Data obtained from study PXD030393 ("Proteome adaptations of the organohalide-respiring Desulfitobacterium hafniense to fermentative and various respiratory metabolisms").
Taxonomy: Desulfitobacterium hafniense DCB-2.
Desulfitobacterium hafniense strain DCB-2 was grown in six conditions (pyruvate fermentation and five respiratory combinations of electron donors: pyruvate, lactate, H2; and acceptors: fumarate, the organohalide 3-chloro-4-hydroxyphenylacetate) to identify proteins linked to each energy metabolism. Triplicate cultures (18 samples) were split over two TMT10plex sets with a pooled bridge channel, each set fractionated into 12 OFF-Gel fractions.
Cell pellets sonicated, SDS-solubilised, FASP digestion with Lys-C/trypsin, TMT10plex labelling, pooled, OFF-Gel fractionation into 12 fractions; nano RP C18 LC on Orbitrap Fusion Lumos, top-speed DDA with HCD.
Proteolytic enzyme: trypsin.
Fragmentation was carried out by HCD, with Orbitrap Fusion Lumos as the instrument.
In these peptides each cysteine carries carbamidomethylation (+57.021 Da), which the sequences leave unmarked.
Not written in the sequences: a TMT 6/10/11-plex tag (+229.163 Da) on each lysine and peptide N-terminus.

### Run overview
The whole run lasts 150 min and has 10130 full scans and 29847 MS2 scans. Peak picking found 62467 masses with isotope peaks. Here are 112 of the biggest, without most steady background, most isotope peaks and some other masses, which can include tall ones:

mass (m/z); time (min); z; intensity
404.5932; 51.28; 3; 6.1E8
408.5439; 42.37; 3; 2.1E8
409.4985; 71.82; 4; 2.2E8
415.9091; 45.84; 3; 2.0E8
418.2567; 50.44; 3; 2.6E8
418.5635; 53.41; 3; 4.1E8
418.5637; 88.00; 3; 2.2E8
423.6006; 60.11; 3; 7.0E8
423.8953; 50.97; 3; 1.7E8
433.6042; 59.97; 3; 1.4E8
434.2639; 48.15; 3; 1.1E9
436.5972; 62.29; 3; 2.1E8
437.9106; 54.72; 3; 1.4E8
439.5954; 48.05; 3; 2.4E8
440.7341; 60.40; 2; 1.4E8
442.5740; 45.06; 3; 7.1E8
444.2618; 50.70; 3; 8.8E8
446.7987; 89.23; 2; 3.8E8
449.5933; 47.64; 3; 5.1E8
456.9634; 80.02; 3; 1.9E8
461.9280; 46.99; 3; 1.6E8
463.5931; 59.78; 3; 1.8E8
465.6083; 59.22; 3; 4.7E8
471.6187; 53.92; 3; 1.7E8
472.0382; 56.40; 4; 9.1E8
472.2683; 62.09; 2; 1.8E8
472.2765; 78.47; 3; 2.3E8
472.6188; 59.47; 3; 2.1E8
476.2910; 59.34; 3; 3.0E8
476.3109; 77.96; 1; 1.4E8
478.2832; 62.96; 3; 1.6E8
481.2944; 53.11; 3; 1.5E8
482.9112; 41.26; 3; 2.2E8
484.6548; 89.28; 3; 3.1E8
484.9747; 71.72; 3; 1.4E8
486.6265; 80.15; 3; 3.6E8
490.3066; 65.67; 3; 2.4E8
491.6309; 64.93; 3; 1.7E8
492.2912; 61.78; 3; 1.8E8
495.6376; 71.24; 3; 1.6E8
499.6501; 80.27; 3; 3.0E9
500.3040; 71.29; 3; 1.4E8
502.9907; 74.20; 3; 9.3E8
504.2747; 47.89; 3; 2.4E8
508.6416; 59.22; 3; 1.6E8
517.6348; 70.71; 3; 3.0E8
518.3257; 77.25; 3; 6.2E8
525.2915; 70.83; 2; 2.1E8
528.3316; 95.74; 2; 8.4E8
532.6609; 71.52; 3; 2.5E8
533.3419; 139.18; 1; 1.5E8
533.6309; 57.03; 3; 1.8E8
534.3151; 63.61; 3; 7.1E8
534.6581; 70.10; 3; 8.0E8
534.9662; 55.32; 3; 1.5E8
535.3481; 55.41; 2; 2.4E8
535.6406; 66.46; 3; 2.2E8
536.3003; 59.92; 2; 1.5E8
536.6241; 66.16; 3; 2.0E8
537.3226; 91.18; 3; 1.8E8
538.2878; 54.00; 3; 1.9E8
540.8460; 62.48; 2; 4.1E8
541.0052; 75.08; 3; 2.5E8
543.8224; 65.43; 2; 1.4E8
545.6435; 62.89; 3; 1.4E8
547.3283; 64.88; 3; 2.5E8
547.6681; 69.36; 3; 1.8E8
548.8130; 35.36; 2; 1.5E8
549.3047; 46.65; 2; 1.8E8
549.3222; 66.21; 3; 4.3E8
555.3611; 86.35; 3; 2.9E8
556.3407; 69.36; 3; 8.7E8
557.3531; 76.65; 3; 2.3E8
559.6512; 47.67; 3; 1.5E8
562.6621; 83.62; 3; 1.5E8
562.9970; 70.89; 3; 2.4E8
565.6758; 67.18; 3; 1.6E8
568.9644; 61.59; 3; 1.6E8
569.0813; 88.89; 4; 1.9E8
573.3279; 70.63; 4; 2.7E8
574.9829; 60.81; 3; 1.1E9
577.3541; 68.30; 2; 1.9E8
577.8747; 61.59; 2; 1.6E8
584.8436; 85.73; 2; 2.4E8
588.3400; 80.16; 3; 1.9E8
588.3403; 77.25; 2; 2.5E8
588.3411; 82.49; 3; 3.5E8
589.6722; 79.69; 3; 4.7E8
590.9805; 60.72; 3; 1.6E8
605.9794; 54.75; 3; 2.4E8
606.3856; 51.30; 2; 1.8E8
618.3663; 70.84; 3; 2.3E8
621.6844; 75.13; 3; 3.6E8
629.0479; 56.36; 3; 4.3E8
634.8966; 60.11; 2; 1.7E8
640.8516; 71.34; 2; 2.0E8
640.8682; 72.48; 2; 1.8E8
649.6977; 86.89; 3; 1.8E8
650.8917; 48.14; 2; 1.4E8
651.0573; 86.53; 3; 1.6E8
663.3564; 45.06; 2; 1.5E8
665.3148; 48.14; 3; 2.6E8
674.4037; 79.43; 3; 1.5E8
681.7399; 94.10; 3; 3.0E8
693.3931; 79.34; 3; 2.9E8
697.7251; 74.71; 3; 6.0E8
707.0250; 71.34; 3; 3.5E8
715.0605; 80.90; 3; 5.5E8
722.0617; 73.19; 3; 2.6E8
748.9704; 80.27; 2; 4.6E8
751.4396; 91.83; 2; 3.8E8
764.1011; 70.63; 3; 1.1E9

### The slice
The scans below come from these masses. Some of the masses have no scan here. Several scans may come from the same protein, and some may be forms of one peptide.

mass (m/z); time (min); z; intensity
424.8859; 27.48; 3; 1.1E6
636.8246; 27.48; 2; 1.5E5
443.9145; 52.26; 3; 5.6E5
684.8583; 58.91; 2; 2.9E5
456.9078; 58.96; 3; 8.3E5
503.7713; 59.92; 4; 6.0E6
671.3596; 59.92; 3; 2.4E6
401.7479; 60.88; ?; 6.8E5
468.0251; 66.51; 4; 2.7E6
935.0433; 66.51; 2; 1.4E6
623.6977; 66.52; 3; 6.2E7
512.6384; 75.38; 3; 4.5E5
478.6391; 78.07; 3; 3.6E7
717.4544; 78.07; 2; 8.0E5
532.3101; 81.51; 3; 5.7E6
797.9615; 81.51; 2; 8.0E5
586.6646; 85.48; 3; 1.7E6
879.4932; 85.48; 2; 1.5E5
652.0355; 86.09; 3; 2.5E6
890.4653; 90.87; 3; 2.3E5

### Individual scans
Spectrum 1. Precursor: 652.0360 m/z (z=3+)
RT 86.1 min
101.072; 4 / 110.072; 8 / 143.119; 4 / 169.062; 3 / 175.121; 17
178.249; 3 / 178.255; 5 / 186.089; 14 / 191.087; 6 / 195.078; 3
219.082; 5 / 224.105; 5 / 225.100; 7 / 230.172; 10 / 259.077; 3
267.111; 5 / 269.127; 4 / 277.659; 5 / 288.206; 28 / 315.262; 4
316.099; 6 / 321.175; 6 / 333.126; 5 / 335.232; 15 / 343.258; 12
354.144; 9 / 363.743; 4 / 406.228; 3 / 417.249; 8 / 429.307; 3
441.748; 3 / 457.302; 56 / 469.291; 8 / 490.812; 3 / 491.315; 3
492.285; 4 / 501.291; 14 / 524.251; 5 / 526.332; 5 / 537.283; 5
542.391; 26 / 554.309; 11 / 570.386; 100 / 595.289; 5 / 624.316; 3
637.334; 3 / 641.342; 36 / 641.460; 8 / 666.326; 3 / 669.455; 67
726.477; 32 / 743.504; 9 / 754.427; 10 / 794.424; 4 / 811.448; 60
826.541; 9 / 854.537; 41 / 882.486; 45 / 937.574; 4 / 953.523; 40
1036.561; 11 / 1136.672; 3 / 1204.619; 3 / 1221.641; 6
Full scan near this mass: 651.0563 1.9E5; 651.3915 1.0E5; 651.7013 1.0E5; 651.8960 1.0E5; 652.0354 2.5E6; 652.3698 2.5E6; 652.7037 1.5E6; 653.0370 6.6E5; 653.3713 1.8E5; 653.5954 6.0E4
Top candidate: LNLVGQM[+15.9949]AAGISHEIR 99%
Protein: histidine kinase (Dhaf_0916, B8FY92)
Peak assignments: immonium Q (101.072); immonium H (110.072); y1+ (175.121); int. GQ (186.089); int. M[+15.9949]A-CO (191.087); int. M[+15.9949]A (219.082); int. SH (225.100); cleaved tag (230.172); int. HE (267.111); y4++ (277.659); y2+ (288.206); a1+ (315.262); y5++ (321.175); int. GQM[+15.9949] (333.126); b1+ (343.258); int. SHE (354.144); y7++ (406.228); y3+ (417.249); a2+ (429.307); y8++ (441.748); b2+ (457.302); y4-NH3+ (537.283); a3+ (542.391); y4+ (554.309); b3+ (570.386); y5-NH3+ (624.316); y5+ (641.342); a4+ (641.460); b4+ (669.455); b5+ (726.477); y6+ (754.427); y7-NH3+ (794.424); y7+ (811.448); a6+ (826.541); b6+ (854.537); y8+ (882.486); b7-CH4SO+ (937.574); y9+ (953.523); y10-CH4SO+ (1036.561); b10-CH4SO+ (1136.672); y12-CH4SO+ (1221.641)

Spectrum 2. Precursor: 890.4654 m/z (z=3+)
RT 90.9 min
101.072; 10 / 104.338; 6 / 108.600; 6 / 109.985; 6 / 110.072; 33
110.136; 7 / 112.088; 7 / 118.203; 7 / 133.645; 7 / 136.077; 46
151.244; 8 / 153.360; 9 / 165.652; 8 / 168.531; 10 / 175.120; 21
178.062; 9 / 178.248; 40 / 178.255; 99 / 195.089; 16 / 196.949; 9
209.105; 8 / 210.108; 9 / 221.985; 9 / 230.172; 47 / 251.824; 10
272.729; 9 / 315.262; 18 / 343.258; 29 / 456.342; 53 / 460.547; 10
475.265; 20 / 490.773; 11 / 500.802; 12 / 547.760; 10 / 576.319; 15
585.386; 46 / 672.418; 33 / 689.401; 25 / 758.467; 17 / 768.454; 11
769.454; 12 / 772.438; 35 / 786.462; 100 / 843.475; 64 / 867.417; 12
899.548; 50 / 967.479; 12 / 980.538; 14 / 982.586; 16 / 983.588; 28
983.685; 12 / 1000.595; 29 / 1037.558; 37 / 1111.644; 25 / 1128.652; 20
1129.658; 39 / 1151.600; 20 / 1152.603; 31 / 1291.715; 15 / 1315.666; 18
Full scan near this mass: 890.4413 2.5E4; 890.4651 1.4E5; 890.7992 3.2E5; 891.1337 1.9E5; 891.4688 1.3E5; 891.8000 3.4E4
Top candidate: ILESNLTQYYNGHAM[+15.9949]LTNSVR 99%
Protein: Outer membrane efflux protein (Dhaf_4480, B8FWI3)
Peak assignments: immonium Q (101.072); immonium H (110.072); immonium R-NH3 (112.088); immonium Y (136.077); y1+ (175.120); int. GH (195.089); int. HA (209.105); cleaved tag (230.172); a1+ (315.262); b1+ (343.258); b2+ (456.342); y4+ (475.265); y5+ (576.319); b3+ (585.386); b4+ (672.418); y6+ (689.401); a5+ (758.467); b5-H2O+ (768.454); y7-CH4SO+ (772.438); b5+ (786.462); y8-CH4SO+ (843.475); b6+ (899.548); y9-CH4SO+ (980.538); b7-H2O+ (982.586); b7+ (1000.595); y10-CH4SO+ (1037.558); b8+ (1128.652); y11-CH4SO+ (1151.600); b9+ (1291.715)

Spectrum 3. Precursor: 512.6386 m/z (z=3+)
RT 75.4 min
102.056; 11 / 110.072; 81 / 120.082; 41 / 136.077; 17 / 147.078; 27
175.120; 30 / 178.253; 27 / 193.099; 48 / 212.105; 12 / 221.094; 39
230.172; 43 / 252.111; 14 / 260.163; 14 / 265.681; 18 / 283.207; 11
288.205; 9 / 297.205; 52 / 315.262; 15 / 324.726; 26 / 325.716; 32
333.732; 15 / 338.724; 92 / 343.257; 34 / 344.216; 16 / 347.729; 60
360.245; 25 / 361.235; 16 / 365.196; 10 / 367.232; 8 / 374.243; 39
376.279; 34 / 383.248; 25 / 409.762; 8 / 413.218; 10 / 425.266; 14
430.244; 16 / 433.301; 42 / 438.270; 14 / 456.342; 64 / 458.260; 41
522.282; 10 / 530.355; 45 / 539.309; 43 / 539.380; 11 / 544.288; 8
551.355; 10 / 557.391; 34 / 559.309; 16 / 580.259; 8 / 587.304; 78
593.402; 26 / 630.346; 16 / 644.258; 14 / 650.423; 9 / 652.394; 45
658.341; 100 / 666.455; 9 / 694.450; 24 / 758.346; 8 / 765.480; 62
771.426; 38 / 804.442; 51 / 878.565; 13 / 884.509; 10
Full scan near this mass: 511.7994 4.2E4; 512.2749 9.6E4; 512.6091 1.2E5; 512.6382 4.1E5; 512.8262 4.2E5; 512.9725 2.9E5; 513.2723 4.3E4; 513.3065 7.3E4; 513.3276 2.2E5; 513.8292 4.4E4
Top candidate: NNEAILINHLR 99%
Protein: Histone deacetylase superfamily (Dhaf_2733, B8FWE7)
Peak assignments: immonium E (102.056); immonium H (110.072); y1+ (175.120); cleaved tag (230.172); y2+ (288.205); b1+ (344.216); int. INH (365.196); y3+ (425.266); b2+ (458.260); y4-NH3+ (522.282); y4+ (539.309); a3+ (559.309); b3+ (587.304); a4+ (630.346); y5+ (652.394); b4+ (658.341); y6+ (765.480); b5+ (771.426); y7+ (878.565); b6+ (884.509)

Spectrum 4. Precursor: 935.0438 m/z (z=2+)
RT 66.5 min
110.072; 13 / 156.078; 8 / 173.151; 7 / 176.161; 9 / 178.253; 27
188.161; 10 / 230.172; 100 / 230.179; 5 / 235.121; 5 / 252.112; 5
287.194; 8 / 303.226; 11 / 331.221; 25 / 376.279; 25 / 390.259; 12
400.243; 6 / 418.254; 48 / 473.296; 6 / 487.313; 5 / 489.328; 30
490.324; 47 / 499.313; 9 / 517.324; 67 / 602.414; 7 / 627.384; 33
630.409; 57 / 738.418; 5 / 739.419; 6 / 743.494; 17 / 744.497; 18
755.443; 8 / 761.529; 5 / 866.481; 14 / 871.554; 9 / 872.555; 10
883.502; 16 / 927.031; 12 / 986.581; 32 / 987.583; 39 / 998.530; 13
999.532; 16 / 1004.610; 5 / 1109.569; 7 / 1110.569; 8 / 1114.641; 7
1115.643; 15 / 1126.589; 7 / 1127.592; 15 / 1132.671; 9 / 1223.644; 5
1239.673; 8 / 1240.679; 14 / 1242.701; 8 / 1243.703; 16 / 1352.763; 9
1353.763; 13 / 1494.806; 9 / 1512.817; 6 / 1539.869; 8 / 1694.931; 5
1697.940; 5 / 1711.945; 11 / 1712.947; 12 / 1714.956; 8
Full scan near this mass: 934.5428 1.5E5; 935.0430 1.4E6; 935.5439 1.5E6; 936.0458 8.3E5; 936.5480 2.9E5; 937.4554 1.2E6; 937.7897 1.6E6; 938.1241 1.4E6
Top candidate: TSVLLQDQQHNK 99%
Protein: Histone deacetylase superfamily (Dhaf_2733, B8FWE7)
Peak assignments: immonium H (110.072); cleaved tag (230.172); int. HN (252.112); a1+ (303.226); b1+ (331.221); y1+ (376.279); a2+ (390.259); b2-H2O+ (400.243); b2+ (418.254); y2-NH3+ (473.296); a3+ (489.328); y2+ (490.324); b3-H2O+ (499.313); b3+ (517.324); a4+ (602.414); y3+ (627.384); b4+ (630.409); y4-NH3+ (738.418); b5+ (743.494); y4+ (755.443); y5-NH3+ (866.481); b6+ (871.554); y5+ (883.502); b7+ (986.581); b7+ 13C (987.583); y6+ (998.530); y6+ 13C (999.532); y7-NH3+ (1109.569); y7-NH3+ 13C (1110.569); b8+ (1114.641); y7+ (1126.589); y8+ (1239.673); b9+ (1242.701); y9+ (1352.763); y9+ 13C (1353.763)

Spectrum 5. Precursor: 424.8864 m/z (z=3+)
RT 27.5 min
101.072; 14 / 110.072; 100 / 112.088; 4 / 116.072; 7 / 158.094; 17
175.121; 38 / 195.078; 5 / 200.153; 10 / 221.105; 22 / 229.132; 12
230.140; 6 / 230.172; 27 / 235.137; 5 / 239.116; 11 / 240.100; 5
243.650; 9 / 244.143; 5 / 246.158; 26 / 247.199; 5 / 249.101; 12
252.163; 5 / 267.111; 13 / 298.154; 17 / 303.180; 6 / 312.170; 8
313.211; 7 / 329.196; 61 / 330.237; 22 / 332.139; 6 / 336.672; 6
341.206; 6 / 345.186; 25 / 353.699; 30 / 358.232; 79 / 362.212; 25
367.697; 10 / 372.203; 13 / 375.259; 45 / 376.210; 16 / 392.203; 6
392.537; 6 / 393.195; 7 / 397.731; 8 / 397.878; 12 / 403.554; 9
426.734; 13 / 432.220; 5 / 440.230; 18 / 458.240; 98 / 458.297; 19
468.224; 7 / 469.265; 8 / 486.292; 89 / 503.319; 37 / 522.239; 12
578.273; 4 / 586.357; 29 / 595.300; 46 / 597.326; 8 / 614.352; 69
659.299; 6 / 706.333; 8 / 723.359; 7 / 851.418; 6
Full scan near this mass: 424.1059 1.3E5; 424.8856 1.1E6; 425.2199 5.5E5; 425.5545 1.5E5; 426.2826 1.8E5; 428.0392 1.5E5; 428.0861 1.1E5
Top candidate: QQQHEM[+15.9949]AR 99%
Protein: histidine kinase (Dhaf_0916, B8FY92)
Peak assignments: immonium Q (101.072); immonium H (110.072); immonium R-NH3 (112.088); y1-NH3+ (158.094); y1+ (175.121); y2-NH3+ (229.132); cleaved tag (230.172); int. HE-CO (239.116); y2+ (246.158); int. HE-H2O (249.101); int. HE (267.111); y3-CH4SO+ (329.196); a1+ (330.237); b1+ (358.232); b4-NH3++ (367.697); b4++ (376.210); y3+ (393.195); precursor-CH4SO+++ (403.554); b5-NH3++ (432.220); y4-CH4SO+ (458.240); a2+ (458.297); b2-NH3+ (469.265); b2+ (486.292); y4+ (522.239); a3+ (586.357); y5-CH4SO+ (595.300); b3-NH3+ (597.326); b3+ (614.352); y5+ (659.299); y6-CH4SO+ (723.359); y7-CH4SO+ (851.418)

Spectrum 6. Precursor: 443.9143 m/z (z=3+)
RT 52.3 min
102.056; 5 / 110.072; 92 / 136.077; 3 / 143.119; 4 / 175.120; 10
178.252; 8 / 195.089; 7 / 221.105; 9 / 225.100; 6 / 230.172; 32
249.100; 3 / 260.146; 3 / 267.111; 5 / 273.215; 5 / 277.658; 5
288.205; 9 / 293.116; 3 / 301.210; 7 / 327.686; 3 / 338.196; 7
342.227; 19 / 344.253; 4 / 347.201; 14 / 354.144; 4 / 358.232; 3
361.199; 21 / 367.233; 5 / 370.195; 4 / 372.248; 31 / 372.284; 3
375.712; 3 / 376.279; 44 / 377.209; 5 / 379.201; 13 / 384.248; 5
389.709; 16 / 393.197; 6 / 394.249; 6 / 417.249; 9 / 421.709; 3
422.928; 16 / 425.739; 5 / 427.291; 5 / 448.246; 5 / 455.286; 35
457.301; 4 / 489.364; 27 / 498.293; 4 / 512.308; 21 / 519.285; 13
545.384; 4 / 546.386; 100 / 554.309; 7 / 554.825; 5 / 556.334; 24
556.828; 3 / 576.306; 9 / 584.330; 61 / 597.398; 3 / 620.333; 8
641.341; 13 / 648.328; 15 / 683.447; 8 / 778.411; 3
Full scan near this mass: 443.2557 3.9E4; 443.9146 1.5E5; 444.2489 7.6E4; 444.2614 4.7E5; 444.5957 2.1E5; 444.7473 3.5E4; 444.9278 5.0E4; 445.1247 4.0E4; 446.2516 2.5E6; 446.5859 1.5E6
Compared with scan 1, the neutral mass is about 624.37 Da lighter. Shared peaks include scan 1's y1+, y2+, y3+, y4+, y4++ and y5+.
Top candidate: M[+15.9949]AAGISHEIR 99%
Protein: histidine kinase (Dhaf_0916, B8FY92)
Peak assignments: immonium E (102.056); immonium H (110.072); y1+ (175.120); cleaved tag (230.172); y4++ (277.658); y2+ (288.205); int. SHE (354.144); b1+ (377.209); b2-CH4SO+ (384.248); y3+ (417.249); b2+ (448.246); b3-CH4SO+ (455.286); b4-CH4SO+ (512.308); b3+ (519.285); y4+ (554.309); b4+ (576.306); y5+ (641.341)

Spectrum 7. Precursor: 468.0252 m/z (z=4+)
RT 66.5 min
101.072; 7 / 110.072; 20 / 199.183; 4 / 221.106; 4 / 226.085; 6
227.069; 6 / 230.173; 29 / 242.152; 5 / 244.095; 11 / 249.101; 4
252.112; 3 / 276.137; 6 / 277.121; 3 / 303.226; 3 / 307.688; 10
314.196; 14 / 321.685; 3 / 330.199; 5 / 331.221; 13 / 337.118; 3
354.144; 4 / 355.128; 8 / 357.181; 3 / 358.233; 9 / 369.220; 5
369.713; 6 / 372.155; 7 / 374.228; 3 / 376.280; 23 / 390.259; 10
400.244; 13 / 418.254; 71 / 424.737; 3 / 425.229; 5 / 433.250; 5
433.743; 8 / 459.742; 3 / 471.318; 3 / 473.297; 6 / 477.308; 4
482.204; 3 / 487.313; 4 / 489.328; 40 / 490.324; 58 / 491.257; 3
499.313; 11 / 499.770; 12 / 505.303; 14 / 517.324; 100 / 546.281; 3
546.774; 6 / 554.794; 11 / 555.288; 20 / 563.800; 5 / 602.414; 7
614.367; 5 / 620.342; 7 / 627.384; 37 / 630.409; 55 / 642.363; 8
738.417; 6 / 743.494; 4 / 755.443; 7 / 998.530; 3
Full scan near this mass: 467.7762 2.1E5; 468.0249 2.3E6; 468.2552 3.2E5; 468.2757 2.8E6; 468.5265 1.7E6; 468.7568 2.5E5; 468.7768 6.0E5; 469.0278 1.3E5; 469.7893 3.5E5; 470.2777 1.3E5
The same neutral mass as scan 4, in a different charge state and at about the same time. Shared peaks include scan 4's b3+, b4+, b5+, y1+, y2+, y3+, y4+ and y6+.
Top candidate: TSVLLQDQQHNK 99%
Protein: Histone deacetylase superfamily (Dhaf_2733, B8FWE7)
Peak assignments: immonium Q (101.072); immonium H (110.072); cleaved tag (230.173); int. LQ (242.152); int. QD (244.095); int. HN (252.112); a1+ (303.226); y3++ (314.196); b1+ (331.221); int. LQD (357.181); y4-NH3++ (369.713); int. QDQ (372.155); y1+ (376.280); a2+ (390.259); b2-H2O+ (400.244); b2+ (418.254); y5-NH3++ (433.743); y2-NH3+ (473.297); a3+ (489.328); y2+ (490.324); y6-NH3++ (491.257); b3-H2O+ (499.313); y6++ (499.770); b3+ (517.324); y7-H2O++ (554.794); y7-NH3++ (555.288); y7++ (563.800); a4+ (602.414); y8++ (620.342); y3+ (627.384); b4+ (630.409); y4-NH3+ (738.417); b5+ (743.494); y4+ (755.443); y6+ (998.530)

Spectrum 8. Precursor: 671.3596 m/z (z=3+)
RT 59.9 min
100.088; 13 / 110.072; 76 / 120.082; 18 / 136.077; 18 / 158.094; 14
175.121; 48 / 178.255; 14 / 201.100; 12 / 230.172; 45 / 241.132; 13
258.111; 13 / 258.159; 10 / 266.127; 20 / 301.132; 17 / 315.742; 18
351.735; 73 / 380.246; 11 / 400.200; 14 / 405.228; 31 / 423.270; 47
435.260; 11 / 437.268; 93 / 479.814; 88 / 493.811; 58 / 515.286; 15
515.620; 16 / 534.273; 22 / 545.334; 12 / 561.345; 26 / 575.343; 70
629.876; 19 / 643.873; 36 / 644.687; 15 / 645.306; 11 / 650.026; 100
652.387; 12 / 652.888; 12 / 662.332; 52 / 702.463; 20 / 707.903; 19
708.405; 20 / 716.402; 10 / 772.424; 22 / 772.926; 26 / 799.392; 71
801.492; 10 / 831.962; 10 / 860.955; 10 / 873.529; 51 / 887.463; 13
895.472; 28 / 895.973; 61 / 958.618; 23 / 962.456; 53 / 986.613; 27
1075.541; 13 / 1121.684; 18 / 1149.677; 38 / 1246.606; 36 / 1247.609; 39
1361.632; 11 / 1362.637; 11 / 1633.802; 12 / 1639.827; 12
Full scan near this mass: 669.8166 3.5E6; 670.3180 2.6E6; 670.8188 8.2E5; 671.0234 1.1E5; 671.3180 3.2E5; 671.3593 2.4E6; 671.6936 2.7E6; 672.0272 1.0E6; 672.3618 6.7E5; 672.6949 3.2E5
Top candidate: KDGNIYHQEFM[+15.9949]R 99%
Protein: DNA gyrase subunit B (gyrB, B8FXX0)
Peak assignments: immonium H (110.072); immonium F (120.082); immonium Y (136.077); y1-NH3+ (158.094); y1+ (175.121); cleaved tag (230.172); y2-CH4SO+ (258.159); b2++ (351.735); b3++ (380.246); y3-CH4SO+ (405.228); b4++ (437.268); b5++ (493.811); y4-CH4SO+ (534.273); b6++ (575.343); b7++ (643.873); precursor-CH4SO+++ (650.026); y5-CH4SO+ (662.332); b2+ (702.463); b8++ (707.903); b8++ 13C (708.405); b9++ (772.424); b9++ 13C (772.926); y6-CH4SO+ (799.392); b4+ (873.529); a5+ (958.618); y7-CH4SO+ (962.456); b5+ (986.613); y8-CH4SO+ (1075.541); a6+ (1121.684); b6+ (1149.677); y10-CH4SO+ (1246.606); y10-CH4SO+ 13C (1247.609); y11-CH4SO+ (1361.632); y11-CH4SO+ 13C (1362.637)

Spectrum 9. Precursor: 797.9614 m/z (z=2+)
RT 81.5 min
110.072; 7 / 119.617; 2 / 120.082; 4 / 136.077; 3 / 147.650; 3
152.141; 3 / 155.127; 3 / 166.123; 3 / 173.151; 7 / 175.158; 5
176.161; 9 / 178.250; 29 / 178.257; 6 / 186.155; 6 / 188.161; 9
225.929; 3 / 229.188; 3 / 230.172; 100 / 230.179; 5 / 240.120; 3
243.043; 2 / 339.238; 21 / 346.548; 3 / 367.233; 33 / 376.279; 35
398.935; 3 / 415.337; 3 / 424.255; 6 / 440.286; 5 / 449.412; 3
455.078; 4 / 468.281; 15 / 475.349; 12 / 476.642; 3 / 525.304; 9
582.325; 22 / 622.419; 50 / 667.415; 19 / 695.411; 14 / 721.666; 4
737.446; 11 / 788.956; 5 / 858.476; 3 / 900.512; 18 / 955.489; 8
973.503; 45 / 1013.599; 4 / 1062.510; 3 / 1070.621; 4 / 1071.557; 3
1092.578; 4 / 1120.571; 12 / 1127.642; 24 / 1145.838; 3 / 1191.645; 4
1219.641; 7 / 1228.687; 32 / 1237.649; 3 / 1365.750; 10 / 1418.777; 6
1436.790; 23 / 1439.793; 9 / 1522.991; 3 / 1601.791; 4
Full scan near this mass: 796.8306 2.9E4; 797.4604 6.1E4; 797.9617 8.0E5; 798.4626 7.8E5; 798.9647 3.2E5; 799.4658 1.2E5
Top candidate: HTGGIYDFVK 99%
Protein: DNA gyrase subunit B (gyrB, B8FXX0)
Peak assignments: immonium H (110.072); immonium F (120.082); immonium Y (136.077); cleaved tag (230.172); a1+ (339.238); b1+ (367.233); y1+ (376.279); a2+ (440.286); b2+ (468.281); y2+ (475.349); b3+ (525.304); b4+ (582.325); y3+ (622.419); a5+ (667.415); b5+ (695.411); y4+ (737.446); precursor-H2O++ (788.956); b6+ (858.476); y5+ (900.512); b7-H2O+ (955.489); b7+ (973.503); y6+ (1013.599); y7+ (1070.621); a8+ (1092.578); b8+ (1120.571); y8+ (1127.642); a9+ (1191.645); b9+ (1219.641); y9+ (1228.687)

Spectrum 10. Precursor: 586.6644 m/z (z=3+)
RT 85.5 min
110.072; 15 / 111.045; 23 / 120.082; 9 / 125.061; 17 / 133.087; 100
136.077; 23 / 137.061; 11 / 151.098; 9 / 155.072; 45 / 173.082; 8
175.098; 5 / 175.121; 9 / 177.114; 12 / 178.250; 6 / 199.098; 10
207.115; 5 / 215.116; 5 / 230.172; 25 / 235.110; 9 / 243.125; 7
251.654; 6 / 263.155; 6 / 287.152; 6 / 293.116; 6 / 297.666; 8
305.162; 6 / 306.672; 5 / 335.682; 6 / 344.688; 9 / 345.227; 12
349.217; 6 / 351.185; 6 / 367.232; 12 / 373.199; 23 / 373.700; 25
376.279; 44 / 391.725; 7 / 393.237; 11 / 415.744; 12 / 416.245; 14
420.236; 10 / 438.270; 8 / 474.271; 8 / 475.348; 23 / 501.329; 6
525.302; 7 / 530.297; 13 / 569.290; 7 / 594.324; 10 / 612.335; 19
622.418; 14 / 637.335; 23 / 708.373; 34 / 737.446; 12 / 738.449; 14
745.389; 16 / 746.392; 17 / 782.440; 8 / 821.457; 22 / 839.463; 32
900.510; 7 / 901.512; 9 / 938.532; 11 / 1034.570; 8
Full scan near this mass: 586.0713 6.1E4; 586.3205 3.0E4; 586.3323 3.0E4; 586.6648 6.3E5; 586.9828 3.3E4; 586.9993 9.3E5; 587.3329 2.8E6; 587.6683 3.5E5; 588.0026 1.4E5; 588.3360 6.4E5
Against scan 9, the neutral mass is about 163.06 Da heavier. Recurring here: that scan's y1+, y2+, y3+, y4+ and y5+. Shifted by that mass: scan 9's b1+ to 530.297 (b2+ here), b4+ to 745.389 (b5+ here).
Top candidate: YHTGGIYDFVK 99%
Protein: DNA gyrase subunit B (gyrB, B8FXX0)
Peak assignments: immonium H (110.072); immonium F (120.082); immonium Y (136.077); cleaved tag (230.172); b4-H2O++ (335.682); b4++ (344.688); b5++ (373.199); y1+ (376.279); b1+ (393.237); y2+ (475.348); b2+ (530.297); y3+ (622.418); y4+ (737.446); b5+ (745.389); y5+ (900.510)

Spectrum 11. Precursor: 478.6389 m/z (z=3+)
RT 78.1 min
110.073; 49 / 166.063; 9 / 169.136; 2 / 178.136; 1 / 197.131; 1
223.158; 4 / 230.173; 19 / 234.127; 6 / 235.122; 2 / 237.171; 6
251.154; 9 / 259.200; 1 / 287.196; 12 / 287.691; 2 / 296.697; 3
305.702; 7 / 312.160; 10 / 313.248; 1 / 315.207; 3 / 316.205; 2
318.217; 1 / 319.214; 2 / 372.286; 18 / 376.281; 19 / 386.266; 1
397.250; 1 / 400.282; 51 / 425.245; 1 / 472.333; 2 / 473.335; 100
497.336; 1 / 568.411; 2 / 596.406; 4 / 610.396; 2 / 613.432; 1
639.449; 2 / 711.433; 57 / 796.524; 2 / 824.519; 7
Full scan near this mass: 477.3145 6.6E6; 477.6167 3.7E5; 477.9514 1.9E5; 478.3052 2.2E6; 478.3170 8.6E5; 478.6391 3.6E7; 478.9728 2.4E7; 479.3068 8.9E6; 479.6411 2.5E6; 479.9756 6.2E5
Top candidate: GIPVDIHPK 99%
Protein: DNA gyrase subunit B (gyrB, B8FXX0)
Peak assignments: immonium H (110.073); int. PV-CO (169.136); int. PV (197.131); int. IH-CO (223.158); cleaved tag (230.173); int. HP (235.122); y2++ (237.171); int. IH (251.154); a1+ (259.200); b1+ (287.196); y3++ (305.702); int. PVD (312.160); a2+ (372.286); y1+ (376.281); b2+ (400.282); int. IPVD (425.245); y2+ (473.335); b3+ (497.336); a4+ (568.411); b4+ (596.406); y3+ (610.396); b5+ (711.433); a6+ (796.524); b6+ (824.519)

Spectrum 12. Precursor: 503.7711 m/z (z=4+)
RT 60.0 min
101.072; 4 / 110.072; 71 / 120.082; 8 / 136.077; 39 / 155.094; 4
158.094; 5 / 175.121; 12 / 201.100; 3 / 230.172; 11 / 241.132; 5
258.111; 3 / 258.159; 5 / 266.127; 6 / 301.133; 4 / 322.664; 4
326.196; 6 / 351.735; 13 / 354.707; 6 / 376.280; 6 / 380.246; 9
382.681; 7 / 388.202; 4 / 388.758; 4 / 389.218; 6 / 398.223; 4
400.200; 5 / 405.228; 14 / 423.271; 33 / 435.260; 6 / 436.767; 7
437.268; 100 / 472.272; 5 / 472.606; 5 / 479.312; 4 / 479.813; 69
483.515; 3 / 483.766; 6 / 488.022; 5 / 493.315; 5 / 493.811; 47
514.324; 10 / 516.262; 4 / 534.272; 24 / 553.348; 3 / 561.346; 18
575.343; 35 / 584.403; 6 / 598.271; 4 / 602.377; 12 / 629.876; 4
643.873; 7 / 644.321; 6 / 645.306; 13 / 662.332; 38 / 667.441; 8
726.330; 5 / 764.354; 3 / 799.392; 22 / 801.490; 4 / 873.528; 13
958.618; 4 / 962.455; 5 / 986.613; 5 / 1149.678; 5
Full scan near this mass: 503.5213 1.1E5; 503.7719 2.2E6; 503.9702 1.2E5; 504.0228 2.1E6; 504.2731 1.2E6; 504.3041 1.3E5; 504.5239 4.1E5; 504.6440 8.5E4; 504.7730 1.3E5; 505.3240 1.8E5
The same neutral mass as scan 8, in a different charge state and at about the same time. Recurring here: scan 8's b4+, b4++, b5+, b5++, b6+, b6++, b7++ and y1+.
Top candidate: KDGNIYHQEFM[+15.9949]R 99%
Protein: DNA gyrase subunit B (gyrB, B8FXX0)
Peak assignments: immonium Q (101.072); immonium H (110.072); immonium F (120.082); immonium Y (136.077); y1-NH3+ (158.094); y1+ (175.121); cleaved tag (230.172); int. QE (258.111); y2-CH4SO+ (258.159); int. HQ (266.127); int. YH (301.133); b2++ (351.735); b3++ (380.246); y3-CH4SO+ (405.228); b4++ (437.268); b8+++ (472.272); b8+++ 13C (472.606); b5++ (493.811); y4-CH4SO+ (534.272); b6++ (575.343); y4+ (598.271); b7++ (643.873); y5-CH4SO+ (662.332); y5+ (726.330); y6-CH4SO+ (799.392); b4+ (873.528); a5+ (958.618); y7-CH4SO+ (962.455); b5+ (986.613); b6+ (1149.678)

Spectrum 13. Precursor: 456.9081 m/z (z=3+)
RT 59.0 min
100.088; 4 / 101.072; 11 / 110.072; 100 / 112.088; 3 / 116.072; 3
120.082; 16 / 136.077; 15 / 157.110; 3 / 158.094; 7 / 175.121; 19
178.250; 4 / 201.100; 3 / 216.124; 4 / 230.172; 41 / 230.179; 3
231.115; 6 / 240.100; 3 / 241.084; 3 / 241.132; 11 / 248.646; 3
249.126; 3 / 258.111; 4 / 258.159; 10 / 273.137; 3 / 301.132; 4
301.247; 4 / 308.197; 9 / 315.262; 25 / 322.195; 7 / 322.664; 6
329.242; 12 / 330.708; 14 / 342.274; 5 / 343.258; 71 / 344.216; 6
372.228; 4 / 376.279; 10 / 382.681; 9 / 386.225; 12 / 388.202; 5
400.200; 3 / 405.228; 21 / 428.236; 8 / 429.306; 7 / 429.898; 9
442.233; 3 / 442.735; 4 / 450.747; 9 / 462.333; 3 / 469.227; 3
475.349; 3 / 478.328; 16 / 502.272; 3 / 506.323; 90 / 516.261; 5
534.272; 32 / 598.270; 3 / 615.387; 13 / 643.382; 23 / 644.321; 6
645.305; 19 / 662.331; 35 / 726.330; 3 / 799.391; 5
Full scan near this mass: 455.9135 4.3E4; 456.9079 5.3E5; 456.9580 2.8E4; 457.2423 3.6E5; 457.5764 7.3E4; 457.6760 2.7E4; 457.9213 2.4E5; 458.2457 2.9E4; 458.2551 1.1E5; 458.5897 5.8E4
Against scan 12, this peptide measures about 643.35 Da lighter. Recurring here: scan 12's y1+, y4+ and y5+. Shifted by that mass, divided by the ion's charge: that scan's b5+ to 343.258 (b1+ here), b6+ to 506.323 (b2+ here), b7++ to 322.195 (b3++ here).
Top candidate: IYHQEFM[+15.9949]R 98%
Protein: DNA gyrase subunit B (gyrB, B8FXX0)
Peak assignments: immonium Q (101.072); immonium H (110.072); immonium R-NH3 (112.088); immonium F (120.082); immonium Y (136.077); y1-H2O+ (157.110); y1-NH3+ (158.094); y1+ (175.121); cleaved tag (230.172); int. QE-H2O (240.100); int. QE (258.111); y2-CH4SO+ (258.159); int. YH-CO (273.137); int. YH (301.132); a1+ (315.262); b3++ (322.195); b1+ (343.258); b4++ (386.225); y3-CH4SO+ (405.228); b5-NH3++ (442.233); b5-NH3++ 13C (442.735); b5++ (450.747); y3+ (469.227); a2+ (478.328); b2+ (506.323); y4-CH4SO+ (534.272); y4+ (598.270); a3+ (615.387); b3+ (643.382); y5-CH4SO+ (662.331); y5+ (726.330); y6-CH4SO+ (799.391)

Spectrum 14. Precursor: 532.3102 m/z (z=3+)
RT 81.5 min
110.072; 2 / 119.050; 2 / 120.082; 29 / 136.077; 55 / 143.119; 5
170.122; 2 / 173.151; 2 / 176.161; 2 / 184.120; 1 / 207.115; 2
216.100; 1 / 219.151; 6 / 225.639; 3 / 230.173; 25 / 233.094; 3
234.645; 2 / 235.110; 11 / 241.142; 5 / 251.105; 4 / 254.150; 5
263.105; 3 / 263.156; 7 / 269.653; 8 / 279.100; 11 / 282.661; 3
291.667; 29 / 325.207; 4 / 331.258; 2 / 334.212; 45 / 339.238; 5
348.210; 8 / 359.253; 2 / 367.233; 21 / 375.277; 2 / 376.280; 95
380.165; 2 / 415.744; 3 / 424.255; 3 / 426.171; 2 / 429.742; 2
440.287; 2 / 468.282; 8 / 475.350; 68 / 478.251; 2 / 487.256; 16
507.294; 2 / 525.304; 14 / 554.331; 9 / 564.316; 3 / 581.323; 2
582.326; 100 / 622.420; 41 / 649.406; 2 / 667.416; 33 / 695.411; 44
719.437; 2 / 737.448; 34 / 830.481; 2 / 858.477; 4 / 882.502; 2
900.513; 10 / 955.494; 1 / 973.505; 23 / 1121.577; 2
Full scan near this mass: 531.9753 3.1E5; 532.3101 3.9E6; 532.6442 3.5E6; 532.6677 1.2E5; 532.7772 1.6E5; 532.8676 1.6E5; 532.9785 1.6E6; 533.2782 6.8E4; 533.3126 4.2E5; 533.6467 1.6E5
The same neutral mass as scan 9, in a different charge state and at about the same time. Shared peaks include that scan's b5+, b6+, b7+, y1+, y2+, y3+, y4+ and y5+.
Top candidate: HTGGIYDFVK 99%
Protein: DNA gyrase subunit B (gyrB, B8FXX0)
Peak assignments: immonium H (110.072); immonium F (120.082); immonium Y (136.077); b1++ (184.120); int. TGG (216.100); b2-H2O++ (225.639); cleaved tag (230.173); b2++ (234.645); int. DF-CO (235.110); int. YD-CO (251.105); b3-H2O++ (254.150); int. DF (263.105); b3++ (263.156); int. YD (279.100); b4-H2O++ (282.661); b4++ (291.667); a1+ (339.238); b5++ (348.210); y1-NH3+ (359.253); b1+ (367.233); y1+ (376.280); int. YDF (426.171); b6++ (429.742); a2+ (440.287); b2+ (468.282); y2+ (475.350); b7-H2O++ (478.251); b7++ (487.256); b3+ (525.304); a4+ (554.331); b4+ (582.326); y3+ (622.420); a5+ (667.416); b5+ (695.411); y4-H2O+ (719.437); y4+ (737.448); a6+ (830.481); b6+ (858.477); y5-H2O+ (882.502); y5+ (900.513); b7-H2O+ (955.494); b7+ (973.505)

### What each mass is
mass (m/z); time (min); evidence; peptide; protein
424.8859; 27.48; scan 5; QQQHEM[+15.9949]AR; histidine kinase (B8FY92)
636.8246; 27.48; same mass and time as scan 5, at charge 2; QQQHEM[+15.9949]AR; histidine kinase (B8FY92)
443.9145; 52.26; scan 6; M[+15.9949]AAGISHEIR; histidine kinase (B8FY92)
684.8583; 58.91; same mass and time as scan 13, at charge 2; IYHQEFM[+15.9949]R; gyrB
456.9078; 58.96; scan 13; IYHQEFM[+15.9949]R; gyrB
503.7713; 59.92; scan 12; KDGNIYHQEFM[+15.9949]R; gyrB
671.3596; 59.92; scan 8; KDGNIYHQEFM[+15.9949]R; gyrB
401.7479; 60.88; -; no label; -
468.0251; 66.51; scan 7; TSVLLQDQQHNK; Histone deacetylase superfamily (B8FWE7)
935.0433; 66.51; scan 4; TSVLLQDQQHNK; Histone deacetylase superfamily (B8FWE7)
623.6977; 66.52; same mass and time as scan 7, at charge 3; TSVLLQDQQHNK; Histone deacetylase superfamily (B8FWE7)
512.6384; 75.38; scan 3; NNEAILINHLR; Histone deacetylase superfamily (B8FWE7)
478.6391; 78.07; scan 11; GIPVDIHPK; gyrB
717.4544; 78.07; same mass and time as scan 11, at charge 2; GIPVDIHPK; gyrB
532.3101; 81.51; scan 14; HTGGIYDFVK; gyrB
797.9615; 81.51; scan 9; HTGGIYDFVK; gyrB
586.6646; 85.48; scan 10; YHTGGIYDFVK; gyrB
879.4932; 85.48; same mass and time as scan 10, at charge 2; YHTGGIYDFVK; gyrB
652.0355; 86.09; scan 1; LNLVGQM[+15.9949]AAGISHEIR; histidine kinase (B8FY92)
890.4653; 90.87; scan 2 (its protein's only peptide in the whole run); ILESNLTQYYNGHAM[+15.9949]LTNSVR; Outer membrane efflux protein (B8FWI3) (rests on one peptide)

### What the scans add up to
- Scans 1, 5 and 6: 3 peptides of histidine kinase (Dhaf_0916, B8FY92). These scans cover residues 364-371 and 375-390 of its 599 residues.
- Scans 3, 4 and 7: 2 peptides of Histone deacetylase superfamily (Dhaf_2733, B8FWE7). These scans cover residues 123-133 and 417-428 of its 441 residues.
- Scans 8, 9, 10, 11, 12, 13 and 14: 5 peptides of DNA gyrase subunit B (gyrB, B8FXX0). These scans cover residues 87-95, 146-157 and 228-238 of its 644 residues.